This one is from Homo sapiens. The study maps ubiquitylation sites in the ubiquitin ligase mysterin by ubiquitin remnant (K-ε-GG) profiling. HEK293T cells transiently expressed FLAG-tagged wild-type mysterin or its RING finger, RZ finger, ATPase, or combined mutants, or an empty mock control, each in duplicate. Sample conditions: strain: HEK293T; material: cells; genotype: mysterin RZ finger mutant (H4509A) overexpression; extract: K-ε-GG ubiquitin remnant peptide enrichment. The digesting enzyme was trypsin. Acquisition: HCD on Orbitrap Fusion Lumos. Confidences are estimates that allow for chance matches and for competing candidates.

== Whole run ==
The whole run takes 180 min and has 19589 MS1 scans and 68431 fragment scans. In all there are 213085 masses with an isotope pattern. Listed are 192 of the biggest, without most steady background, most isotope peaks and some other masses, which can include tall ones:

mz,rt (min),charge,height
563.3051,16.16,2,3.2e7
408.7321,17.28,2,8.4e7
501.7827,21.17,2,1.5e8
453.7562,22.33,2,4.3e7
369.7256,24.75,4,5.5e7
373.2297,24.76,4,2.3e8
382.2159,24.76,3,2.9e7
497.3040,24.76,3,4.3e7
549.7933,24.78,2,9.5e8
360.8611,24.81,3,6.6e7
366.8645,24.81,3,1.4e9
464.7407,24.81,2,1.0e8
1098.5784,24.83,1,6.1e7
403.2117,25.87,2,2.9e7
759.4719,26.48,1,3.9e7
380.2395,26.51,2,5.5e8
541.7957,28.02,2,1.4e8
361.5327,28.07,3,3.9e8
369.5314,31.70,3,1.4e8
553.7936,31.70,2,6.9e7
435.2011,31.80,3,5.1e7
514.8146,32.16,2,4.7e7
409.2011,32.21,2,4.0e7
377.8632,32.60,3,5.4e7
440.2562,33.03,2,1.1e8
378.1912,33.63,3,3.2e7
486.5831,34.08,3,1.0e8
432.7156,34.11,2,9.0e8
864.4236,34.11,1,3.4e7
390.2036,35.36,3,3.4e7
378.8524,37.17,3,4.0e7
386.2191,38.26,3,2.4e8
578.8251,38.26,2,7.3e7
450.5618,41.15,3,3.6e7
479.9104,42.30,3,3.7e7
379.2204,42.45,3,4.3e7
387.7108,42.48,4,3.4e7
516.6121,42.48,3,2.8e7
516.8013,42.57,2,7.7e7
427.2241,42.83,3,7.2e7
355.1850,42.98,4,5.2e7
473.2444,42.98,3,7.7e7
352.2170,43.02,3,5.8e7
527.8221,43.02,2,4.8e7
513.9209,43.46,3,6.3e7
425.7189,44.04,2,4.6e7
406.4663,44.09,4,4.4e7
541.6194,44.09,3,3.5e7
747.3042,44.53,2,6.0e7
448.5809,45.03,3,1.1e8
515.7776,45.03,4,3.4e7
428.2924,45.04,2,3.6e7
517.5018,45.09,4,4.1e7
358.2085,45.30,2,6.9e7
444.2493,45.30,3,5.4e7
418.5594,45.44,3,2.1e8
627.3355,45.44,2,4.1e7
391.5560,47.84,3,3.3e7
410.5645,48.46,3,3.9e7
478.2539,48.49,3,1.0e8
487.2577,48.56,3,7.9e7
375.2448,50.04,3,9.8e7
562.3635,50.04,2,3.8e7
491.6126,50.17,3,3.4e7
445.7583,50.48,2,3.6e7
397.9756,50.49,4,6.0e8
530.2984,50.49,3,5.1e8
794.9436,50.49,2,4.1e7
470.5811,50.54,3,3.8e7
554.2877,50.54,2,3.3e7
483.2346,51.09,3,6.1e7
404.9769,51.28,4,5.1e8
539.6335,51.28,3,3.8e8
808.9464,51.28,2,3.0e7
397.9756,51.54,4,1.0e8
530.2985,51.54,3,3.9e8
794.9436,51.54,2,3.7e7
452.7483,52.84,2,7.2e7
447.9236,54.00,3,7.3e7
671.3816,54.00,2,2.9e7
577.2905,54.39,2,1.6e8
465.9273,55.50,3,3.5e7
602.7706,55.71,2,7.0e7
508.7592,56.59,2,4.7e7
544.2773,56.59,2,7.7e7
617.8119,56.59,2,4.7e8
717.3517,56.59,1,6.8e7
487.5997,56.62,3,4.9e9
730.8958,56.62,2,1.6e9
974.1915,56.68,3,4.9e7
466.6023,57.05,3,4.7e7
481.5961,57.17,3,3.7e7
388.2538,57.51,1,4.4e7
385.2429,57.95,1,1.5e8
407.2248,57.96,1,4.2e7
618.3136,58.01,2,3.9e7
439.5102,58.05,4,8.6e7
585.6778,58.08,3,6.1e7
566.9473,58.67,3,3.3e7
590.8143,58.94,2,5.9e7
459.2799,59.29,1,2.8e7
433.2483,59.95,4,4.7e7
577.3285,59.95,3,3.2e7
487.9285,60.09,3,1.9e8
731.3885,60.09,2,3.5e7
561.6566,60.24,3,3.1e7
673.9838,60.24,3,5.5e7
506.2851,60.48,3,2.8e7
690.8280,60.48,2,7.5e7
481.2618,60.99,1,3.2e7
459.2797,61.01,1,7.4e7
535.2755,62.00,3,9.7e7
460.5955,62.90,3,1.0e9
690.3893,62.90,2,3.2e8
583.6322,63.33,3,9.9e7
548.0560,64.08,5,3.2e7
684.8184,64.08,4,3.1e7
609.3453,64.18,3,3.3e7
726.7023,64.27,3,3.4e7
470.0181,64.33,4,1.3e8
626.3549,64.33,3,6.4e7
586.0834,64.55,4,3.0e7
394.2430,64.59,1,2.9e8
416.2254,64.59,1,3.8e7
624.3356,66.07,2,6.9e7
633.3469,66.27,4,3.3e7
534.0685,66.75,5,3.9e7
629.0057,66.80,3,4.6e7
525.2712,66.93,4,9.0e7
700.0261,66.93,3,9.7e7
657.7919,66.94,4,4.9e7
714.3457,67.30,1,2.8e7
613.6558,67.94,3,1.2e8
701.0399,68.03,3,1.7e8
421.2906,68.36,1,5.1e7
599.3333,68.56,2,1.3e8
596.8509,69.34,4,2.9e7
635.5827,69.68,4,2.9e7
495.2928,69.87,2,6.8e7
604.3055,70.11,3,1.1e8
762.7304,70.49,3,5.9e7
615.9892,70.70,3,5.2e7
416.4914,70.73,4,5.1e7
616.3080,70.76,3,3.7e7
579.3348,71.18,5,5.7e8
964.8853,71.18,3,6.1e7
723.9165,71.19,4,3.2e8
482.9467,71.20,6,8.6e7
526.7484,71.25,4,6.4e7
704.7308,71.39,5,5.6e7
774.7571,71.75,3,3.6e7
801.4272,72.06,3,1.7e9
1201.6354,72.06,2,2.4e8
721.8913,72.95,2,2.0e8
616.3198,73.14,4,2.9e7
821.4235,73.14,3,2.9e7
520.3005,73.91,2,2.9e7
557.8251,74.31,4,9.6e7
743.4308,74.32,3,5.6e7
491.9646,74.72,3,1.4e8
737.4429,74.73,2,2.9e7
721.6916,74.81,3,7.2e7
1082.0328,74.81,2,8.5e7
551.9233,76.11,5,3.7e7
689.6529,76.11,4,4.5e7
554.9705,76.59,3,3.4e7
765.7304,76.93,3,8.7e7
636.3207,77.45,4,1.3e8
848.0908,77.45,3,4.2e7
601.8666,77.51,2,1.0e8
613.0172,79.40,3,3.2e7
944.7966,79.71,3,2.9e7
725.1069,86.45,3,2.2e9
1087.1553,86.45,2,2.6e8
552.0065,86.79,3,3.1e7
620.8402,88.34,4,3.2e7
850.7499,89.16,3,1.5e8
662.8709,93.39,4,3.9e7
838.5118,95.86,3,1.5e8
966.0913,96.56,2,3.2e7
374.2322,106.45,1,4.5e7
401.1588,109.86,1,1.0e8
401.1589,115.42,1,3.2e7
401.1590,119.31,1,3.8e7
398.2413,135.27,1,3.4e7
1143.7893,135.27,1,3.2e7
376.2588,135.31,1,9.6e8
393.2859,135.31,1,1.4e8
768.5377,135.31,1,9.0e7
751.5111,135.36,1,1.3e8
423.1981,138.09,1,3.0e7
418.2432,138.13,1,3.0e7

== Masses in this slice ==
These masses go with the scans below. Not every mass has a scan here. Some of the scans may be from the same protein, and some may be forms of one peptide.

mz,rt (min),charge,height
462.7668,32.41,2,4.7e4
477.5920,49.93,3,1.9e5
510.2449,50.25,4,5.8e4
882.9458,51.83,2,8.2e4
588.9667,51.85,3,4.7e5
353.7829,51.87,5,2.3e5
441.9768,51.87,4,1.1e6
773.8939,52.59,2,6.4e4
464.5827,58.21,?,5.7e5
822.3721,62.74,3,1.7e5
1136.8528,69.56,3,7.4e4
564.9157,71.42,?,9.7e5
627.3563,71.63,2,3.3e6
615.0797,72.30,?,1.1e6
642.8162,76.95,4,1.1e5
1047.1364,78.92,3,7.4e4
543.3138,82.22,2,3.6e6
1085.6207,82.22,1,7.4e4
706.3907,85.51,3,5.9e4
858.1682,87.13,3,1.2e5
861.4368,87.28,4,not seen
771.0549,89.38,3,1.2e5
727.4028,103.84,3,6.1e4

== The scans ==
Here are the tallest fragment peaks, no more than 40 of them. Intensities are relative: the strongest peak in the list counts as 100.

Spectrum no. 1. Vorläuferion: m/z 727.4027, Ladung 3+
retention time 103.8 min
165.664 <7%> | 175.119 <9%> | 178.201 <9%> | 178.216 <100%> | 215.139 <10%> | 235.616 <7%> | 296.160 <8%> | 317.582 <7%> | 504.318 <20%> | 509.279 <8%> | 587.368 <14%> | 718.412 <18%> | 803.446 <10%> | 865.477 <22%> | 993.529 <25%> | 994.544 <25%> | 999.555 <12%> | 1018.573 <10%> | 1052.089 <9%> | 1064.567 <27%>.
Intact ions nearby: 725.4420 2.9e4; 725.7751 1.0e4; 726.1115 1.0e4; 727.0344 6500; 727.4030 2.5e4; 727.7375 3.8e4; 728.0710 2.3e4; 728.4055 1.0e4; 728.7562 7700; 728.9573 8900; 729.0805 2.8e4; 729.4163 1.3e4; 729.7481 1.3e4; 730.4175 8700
Best hit: KYLVPSDITVAQFMWIIR
Estimated probability: 0.90
Source protein: Gamma-aminobutyric acid receptor-associated protein-like 2 (GABARAPL2, P60520)
Matched peaks: y1 at 175.119; internal IT at 215.139; b4 at 504.318; b9++ at 509.279; y4 at 587.368; y5 at 718.412; y6 at 865.477; y7 at 993.529; b17-H2O++ at 994.544; b9-H2O at 999.555; y8 at 1064.567

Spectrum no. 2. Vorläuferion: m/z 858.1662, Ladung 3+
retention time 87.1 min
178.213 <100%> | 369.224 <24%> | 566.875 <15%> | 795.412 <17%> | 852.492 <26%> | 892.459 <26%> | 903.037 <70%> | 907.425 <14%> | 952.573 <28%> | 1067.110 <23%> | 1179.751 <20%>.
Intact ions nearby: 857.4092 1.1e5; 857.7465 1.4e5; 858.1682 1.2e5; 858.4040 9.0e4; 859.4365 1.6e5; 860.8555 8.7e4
Best hit: QAQIEVVPSASALIIKALK(gg)EPPR
Estimated probability: 0.30
Close rivals: QAQIEVVPSASALIIK(gg)ALKEPPR (0.30)
The peaks do not settle the modification site.
Source protein: Large ribosomal subunit protein uL11 (RPL12, P30050), if the peptide is right
Matched peaks, taking the likeliest candidate: y3 at 369.224; prec-NH3+++ at 852.492; y16++ at 903.037; y17++ at 952.573

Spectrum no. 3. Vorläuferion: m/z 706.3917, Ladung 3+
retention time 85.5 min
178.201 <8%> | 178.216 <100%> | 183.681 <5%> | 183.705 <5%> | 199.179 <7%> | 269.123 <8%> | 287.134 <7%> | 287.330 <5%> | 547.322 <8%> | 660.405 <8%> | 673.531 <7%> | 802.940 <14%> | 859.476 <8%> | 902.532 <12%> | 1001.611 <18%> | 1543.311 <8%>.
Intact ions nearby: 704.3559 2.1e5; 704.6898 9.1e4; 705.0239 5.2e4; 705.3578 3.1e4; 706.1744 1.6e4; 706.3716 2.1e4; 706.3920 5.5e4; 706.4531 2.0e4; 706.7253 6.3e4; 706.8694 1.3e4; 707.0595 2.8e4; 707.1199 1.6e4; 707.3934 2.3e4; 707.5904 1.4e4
Best hit: GTQLLSSGSDGLVK(gg)LWTIK
Estimated probability: 0.90
Source protein: Transducin beta-like protein 3 (TBL3, Q12788)
Matched peaks: b3-H2O at 269.123; b3 at 287.134; y4 at 547.322; y5 at 660.405; y14++ at 802.940; y15++ at 859.476; y7 at 1001.611

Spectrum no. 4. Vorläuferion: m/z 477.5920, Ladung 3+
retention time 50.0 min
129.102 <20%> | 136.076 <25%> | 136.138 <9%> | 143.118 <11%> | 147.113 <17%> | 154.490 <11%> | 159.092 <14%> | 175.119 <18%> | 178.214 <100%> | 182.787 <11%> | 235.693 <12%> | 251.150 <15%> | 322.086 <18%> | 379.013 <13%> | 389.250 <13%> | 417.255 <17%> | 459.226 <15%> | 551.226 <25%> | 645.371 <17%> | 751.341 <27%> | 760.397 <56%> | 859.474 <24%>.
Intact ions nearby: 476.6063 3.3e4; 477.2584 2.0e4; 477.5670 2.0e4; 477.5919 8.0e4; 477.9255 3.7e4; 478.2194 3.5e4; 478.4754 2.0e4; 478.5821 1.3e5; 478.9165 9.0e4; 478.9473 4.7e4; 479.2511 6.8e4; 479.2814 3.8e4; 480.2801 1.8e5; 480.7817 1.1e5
Best hit: VSGSQIVDIDK(gg)R
Estimated probability: 0.99
Source protein: Gamma-aminobutyric acid receptor-associated protein-like 2 (GABARAPL2, P60520)
Matched peaks: y1 at 175.119; y2 at 417.255; b5 at 459.226; y4 at 645.371; y5 at 760.397; y6 at 859.474

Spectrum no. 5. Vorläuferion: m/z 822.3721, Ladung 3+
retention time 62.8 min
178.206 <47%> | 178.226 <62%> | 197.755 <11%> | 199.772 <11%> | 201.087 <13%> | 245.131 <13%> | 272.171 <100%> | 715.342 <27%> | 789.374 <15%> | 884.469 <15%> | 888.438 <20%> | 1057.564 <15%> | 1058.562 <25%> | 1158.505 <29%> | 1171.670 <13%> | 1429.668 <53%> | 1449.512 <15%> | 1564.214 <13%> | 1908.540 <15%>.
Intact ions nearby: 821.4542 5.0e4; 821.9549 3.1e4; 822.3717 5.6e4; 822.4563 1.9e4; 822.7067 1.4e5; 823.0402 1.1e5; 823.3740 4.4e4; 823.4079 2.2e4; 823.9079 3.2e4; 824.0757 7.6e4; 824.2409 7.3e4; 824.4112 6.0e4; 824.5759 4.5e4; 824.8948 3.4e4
Best hit: AEITNAC(cam)FEPANQMVK(gg)C(cam)DPR
Estimated probability: 0.90
Source protein: Tubulin alpha-1A chain (TUBA1A, Q71U36) (or a close relative)
Matched peaks: b2 at 201.087; y2 at 272.171; y11++ at 715.342; y5 at 789.374; y6 at 888.438; y11 at 1429.668

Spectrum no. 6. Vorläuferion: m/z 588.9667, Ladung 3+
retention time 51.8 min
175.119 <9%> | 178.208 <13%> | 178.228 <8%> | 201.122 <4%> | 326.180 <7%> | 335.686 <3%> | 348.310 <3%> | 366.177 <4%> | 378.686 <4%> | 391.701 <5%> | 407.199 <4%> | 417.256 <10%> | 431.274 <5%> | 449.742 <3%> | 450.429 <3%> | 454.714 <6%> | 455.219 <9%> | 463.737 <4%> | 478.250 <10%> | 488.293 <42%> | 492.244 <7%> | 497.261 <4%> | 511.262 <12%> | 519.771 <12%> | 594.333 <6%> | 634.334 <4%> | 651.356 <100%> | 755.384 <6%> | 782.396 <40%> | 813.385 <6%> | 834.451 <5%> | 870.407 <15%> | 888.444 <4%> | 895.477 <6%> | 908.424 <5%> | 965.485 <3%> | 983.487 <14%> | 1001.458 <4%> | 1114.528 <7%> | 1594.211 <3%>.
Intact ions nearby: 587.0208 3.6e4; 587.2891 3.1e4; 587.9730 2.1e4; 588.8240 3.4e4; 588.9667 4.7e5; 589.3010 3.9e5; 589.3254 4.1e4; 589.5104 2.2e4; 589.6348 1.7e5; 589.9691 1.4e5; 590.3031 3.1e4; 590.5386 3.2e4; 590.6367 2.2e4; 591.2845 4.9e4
Best hit: LDHK(gg)FDLMYAK(gg)R
Estimated probability: 0.90
Source protein: Tubulin alpha-1A chain (TUBA1A, Q71U36) (or a close relative)
Matched peaks: y1 at 175.119; a2 at 201.122; y4++ at 326.180; b3 at 366.177; y5++ at 391.701; y2 at 417.256; y3 at 488.293; b7++ at 492.244; y4-NH3 at 634.334; y4 at 651.356; b5 at 755.384; y5 at 782.396; b6 at 870.407; y6 at 895.477; b7-H2O at 965.485; b7 at 983.487; b8 at 1114.528

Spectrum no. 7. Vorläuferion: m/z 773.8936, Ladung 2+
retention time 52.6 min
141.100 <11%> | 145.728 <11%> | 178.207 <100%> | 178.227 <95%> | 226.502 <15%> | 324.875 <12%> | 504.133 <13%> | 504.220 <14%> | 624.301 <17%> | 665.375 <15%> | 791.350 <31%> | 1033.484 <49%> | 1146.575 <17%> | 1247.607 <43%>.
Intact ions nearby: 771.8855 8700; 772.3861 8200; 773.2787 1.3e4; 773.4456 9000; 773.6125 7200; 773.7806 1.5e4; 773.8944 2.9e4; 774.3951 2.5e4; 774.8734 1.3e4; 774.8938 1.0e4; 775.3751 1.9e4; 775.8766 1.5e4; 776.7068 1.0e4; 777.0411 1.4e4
Best hit: LWTIK(gg)NNEC(cam)VR
Estimated probability: 0.90
Source protein: Transducin beta-like protein 3 (TBL3, Q12788)
Matched peaks: y9++ at 624.301; y6 at 791.350; y7 at 1033.484; y8 at 1146.575; y9 at 1247.607

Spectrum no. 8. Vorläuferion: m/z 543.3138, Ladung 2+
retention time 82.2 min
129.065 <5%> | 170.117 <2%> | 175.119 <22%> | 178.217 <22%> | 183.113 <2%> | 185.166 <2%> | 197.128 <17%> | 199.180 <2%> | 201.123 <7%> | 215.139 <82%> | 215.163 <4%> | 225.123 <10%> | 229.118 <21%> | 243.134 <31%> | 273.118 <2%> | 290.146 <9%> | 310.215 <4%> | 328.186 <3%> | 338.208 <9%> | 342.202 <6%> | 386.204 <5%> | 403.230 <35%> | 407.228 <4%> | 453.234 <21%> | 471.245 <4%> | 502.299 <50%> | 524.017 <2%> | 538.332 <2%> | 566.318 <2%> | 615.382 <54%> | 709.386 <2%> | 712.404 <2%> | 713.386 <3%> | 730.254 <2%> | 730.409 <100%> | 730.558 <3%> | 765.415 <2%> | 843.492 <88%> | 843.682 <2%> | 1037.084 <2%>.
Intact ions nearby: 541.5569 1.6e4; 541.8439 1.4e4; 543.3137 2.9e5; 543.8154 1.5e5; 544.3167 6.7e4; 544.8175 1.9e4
Best hit: EIIDLVLDR
Estimated probability: 0.99
Source protein: Tubulin alpha-1A chain (TUBA1A, Q71U36) (or a close relative)
Matched peaks: y1 at 175.119; internal ID-CO at 201.123; a2 at 215.139; b2-H2O at 225.123; internal ID at 229.118; b2 at 243.134; y2-NH3 at 273.118; y2 at 290.146; internal DLV at 328.186; b3-H2O at 338.208; internal IID at 342.202; y3-NH3 at 386.204; y3 at 403.230; b4-H2O at 453.234; b4 at 471.245; y4 at 502.299; b5-H2O at 566.318; y5 at 615.382; y6-H2O at 712.404; y6-NH3 at 713.386; y6 at 730.409; y7 at 843.492

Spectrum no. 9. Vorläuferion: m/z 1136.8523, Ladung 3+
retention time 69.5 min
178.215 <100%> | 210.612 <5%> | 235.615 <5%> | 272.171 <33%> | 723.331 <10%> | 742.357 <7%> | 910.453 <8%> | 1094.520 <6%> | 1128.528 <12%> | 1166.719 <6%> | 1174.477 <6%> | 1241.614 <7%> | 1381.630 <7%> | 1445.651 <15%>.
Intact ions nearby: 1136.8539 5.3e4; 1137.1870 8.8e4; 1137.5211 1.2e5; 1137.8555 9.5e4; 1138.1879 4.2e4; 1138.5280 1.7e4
Best hit: AYHEQLSVAEITNAC(cam)FEPANQM(ox)VK(gg)C(cam)DPR
Estimated probability: 0.60
Source protein: Tubulin alpha-1A chain (TUBA1A, Q71U36) (or a close relative), if the peptide is right
Matched peaks: y2 at 272.171; y11++ at 723.331; b6 at 742.357; b10 at 1128.528; b11 at 1241.614; y23-H2O++ at 1381.630; y11 at 1445.651

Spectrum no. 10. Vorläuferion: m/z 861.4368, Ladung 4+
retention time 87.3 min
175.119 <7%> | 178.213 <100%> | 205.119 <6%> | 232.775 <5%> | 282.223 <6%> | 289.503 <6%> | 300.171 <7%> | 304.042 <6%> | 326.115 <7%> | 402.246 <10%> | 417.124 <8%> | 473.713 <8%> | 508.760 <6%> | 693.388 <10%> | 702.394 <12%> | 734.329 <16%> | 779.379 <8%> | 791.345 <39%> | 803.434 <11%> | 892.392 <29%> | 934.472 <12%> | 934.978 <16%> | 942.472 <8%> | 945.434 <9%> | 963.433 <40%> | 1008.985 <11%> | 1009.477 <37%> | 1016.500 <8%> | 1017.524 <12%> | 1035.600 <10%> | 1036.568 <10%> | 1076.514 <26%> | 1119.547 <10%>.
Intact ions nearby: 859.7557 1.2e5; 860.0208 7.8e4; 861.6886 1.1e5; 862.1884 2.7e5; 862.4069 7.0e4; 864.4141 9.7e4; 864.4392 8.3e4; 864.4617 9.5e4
Best hit: LWK(gg)AIHTAPVATMAFDPTSTLLATGGC(cam)DGAVR
Estimated probability: 0.90
Source protein: Transducin beta-like protein 3 (TBL3, Q12788)
Matched peaks: y1 at 175.119; b2 at 300.171; y4 at 402.246; b12-H2O++ at 693.388; b12++ at 702.394; y7 at 734.329; y16-H2O++ at 779.379; y8 at 791.345; b14++ at 803.434; y9 at 892.392; b16++ at 934.472; b16++ 13C at 934.978; y10 at 963.433; y11 at 1076.514

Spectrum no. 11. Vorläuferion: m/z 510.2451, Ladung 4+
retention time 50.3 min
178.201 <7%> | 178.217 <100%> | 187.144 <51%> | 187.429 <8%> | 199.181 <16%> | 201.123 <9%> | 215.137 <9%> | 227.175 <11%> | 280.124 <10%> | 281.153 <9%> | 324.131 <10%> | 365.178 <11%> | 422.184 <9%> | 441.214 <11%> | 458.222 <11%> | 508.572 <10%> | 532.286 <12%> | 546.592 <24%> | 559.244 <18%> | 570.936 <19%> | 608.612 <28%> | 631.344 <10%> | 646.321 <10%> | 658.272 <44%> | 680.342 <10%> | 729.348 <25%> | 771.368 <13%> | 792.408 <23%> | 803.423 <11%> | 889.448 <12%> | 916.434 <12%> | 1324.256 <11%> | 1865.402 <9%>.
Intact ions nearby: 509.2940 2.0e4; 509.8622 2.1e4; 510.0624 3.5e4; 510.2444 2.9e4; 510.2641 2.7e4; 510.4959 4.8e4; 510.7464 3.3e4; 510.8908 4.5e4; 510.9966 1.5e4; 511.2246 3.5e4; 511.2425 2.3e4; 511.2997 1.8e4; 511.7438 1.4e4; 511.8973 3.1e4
Best hit: TLDAHEDK(gg)VWGLHC(cam)SR
Estimated probability: 0.90
Source protein: Transducin beta-like protein 3 (TBL3, Q12788)
Matched peaks: a2 at 187.144; b2 at 215.137; y4++ at 280.124; internal DAH at 324.131; y6++ at 365.178; y3 at 422.184; y7++ at 458.222; y12+++ at 546.592; y4 at 559.244; y14+++ at 608.612; y6 at 729.348

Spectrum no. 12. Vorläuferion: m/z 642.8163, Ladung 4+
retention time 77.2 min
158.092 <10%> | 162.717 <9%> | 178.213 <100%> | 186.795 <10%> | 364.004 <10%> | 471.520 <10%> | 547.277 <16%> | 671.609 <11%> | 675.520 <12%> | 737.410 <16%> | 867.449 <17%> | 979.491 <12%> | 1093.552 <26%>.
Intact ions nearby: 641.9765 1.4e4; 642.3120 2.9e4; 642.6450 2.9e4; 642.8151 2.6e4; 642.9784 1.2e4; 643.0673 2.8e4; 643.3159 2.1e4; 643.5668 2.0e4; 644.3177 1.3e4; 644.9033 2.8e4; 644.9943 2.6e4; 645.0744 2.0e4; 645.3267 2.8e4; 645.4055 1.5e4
Best hit: NAENAIEALKEYEPEMGK(gg)VYR
Estimated probability: 0.60
Source protein: Sarcoplasmic/endoplasmic reticulum calcium ATPase 2 (ATP2A2, P16615) (or a close relative), if the peptide is right
Matched peaks: a2 at 158.092; y8++ at 547.277; y6 at 867.449; y8 at 1093.552

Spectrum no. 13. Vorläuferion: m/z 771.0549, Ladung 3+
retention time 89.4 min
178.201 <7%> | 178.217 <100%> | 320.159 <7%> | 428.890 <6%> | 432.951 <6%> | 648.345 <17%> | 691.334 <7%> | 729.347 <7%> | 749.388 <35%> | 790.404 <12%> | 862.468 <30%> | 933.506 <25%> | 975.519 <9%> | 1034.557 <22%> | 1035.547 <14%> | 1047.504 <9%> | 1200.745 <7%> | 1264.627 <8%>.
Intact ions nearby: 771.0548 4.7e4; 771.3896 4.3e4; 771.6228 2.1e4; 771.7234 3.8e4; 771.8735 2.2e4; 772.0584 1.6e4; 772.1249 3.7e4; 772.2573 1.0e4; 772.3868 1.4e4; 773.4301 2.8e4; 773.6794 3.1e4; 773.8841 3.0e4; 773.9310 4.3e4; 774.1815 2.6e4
Best hit: GVYEK(gg)VGEATETALTC(cam)LVEK
Estimated probability: 0.90
Source protein: Sarcoplasmic/endoplasmic reticulum calcium ATPase 2 (ATP2A2, P16615) (or a close relative)
Matched peaks: b3 at 320.159; y5 at 648.345; b5 at 691.334; y6 at 749.388; b6 at 790.404; y7 at 862.468; y8 at 933.506; y9 at 1034.557; b9 at 1047.504; y11 at 1264.627

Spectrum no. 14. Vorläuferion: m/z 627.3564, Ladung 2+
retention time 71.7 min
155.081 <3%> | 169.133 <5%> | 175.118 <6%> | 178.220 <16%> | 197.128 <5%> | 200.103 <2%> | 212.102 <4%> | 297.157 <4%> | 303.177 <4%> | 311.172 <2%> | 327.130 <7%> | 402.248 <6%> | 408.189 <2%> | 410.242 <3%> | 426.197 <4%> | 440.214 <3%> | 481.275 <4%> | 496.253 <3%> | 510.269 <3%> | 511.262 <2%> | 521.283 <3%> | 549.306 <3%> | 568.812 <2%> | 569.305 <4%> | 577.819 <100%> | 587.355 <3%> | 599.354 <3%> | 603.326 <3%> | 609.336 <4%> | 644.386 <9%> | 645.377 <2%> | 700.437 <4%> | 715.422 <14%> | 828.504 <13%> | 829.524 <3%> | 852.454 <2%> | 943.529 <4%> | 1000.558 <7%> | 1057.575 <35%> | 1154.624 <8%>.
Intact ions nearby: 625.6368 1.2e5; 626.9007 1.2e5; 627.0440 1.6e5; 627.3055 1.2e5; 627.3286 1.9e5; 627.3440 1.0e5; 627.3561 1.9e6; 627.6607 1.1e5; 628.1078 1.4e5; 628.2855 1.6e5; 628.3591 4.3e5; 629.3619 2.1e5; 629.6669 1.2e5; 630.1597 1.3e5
Best hit: VPGGDLAK(gg)VQR
Estimated probability: 0.90
Source protein: Tubulin alpha-1A chain (TUBA1A, Q71U36) (or a close relative)
Matched peaks: internal PG at 155.081; a2 at 169.133; y1 at 175.118; b2 at 197.128; internal PGG at 212.102; y2 at 303.177; b4 at 311.172; internal PGGD at 327.130; y3 at 402.248; b5-H2O at 408.189; b5 at 426.197; internal PGGDL at 440.214; y10-H2O++ at 568.812; y10-NH3++ at 569.305; y10++ at 577.819; y4 at 644.386; y5 at 715.422; y6 at 828.504; b8 at 852.454; y7 at 943.529; y8 at 1000.558; y9 at 1057.575; y10 at 1154.624

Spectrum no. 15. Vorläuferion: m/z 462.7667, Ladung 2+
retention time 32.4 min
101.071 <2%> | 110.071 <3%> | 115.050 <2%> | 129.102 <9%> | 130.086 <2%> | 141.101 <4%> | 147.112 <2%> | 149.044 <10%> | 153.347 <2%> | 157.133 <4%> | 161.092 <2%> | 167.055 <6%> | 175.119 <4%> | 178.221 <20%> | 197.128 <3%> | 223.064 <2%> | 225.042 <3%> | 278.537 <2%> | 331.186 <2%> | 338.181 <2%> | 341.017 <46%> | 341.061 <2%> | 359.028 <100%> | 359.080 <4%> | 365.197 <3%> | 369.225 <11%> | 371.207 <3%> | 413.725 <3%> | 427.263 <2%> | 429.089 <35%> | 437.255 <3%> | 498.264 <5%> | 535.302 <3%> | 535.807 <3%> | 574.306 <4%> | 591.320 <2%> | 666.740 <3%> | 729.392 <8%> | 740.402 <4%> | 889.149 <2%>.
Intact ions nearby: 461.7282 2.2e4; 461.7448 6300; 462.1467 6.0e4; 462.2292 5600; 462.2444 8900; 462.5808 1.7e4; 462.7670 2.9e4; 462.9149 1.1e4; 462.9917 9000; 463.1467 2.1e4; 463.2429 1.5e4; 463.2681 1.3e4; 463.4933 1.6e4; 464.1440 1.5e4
Best hit: ALK(gg)EPPR
Estimated probability: 0.55
Source protein: Large ribosomal subunit protein uL11 (RPL12, P30050), if the peptide is right
Matched peaks: a2 at 157.133; y1 at 175.119; y3 at 369.225; b3 at 427.263; y4 at 498.264; y5 at 740.402

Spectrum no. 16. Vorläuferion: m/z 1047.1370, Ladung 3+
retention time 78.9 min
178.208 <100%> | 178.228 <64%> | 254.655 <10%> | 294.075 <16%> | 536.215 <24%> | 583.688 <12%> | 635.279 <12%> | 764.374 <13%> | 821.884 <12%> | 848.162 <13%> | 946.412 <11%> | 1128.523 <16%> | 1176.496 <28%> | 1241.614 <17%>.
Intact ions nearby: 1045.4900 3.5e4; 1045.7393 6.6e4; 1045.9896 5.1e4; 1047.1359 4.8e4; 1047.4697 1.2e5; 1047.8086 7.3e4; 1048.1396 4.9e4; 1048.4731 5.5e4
Best hit: AYHEQLSVAEITNAC(cam)FEPANQMVK(gg)C(cam)D
Estimated probability: 0.90
Source protein: Tubulin alpha-1A chain (TUBA1A, Q71U36) (or a close relative)
Matched peaks: y2 at 294.075; y3 at 536.215; y4 at 635.279; b14++ at 764.374; b10 at 1128.523; b11 at 1241.614

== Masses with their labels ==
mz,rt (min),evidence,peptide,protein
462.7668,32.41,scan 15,ALK(gg)EPPR (uncertain),"RPL12, if the peptide is right"
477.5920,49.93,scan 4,VSGSQIVDIDK(gg)R,GABARAPL2
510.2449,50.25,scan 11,TLDAHEDK(gg)VWGLHC(cam)SR,TBL3
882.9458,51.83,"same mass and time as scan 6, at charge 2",LDHK(gg)FDLMYAK(gg)R,TUBA1A (or a close relative)
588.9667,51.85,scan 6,LDHK(gg)FDLMYAK(gg)R,TUBA1A (or a close relative)
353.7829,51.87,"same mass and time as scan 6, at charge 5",LDHK(gg)FDLMYAK(gg)R,TUBA1A (or a close relative)
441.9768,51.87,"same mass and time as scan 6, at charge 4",LDHK(gg)FDLMYAK(gg)R,TUBA1A (or a close relative)
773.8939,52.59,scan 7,LWTIK(gg)NNEC(cam)VR,TBL3
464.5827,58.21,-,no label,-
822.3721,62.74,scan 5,AEITNAC(cam)FEPANQMVK(gg)C(cam)DPR,TUBA1A (or a close relative)
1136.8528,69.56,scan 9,AYHEQLSVAEITNAC(cam)FEPANQM(ox)VK(gg)C(cam)DPR (uncertain),"TUBA1A (or a close relative), if the peptide is right"
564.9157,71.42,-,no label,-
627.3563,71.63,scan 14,VPGGDLAK(gg)VQR,TUBA1A (or a close relative)
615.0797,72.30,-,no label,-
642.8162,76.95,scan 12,NAENAIEALKEYEPEMGK(gg)VYR (uncertain),"ATP2A2 (or a close relative), if the peptide is right"
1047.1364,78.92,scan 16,AYHEQLSVAEITNAC(cam)FEPANQMVK(gg)C(cam)D,TUBA1A (or a close relative)
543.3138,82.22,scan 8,EIIDLVLDR,TUBA1A (or a close relative)
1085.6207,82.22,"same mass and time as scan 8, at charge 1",EIIDLVLDR,TUBA1A (or a close relative)
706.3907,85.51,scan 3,GTQLLSSGSDGLVK(gg)LWTIK,TBL3
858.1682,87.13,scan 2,QAQIEVVPSASALIIKALK(gg)EPPR (only a guess),"RPL12, if the peptide is right"
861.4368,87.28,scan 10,LWK(gg)AIHTAPVATMAFDPTSTLLATGGC(cam)DGAVR,TBL3
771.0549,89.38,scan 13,GVYEK(gg)VGEATETALTC(cam)LVEK,ATP2A2 (or a close relative)
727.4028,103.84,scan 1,KYLVPSDITVAQFMWIIR,GABARAPL2

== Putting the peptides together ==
- Scans 1 and 4: 2 peptides of Gamma-aminobutyric acid receptor-associated protein-like 2 (GABARAPL2, P60520). These scans cover residues 36-65 of its 117 residues.
- Scans 3, 7, 10 and 11: 4 peptides of Transducin beta-like protein 3 (TBL3, Q12788). These scans cover residues 103-134 and 575-615 of its 808 residues.
- Scans 5, 6, 8, 14 and 16: 5 peptides of Tubulin alpha-1A chain (TUBA1A, Q71U36). These scans cover residues 113-121, 281-308, 363-373 and 391-402 of its 451 residues. Each could also come from a close relative. Scan 9 may belong here too.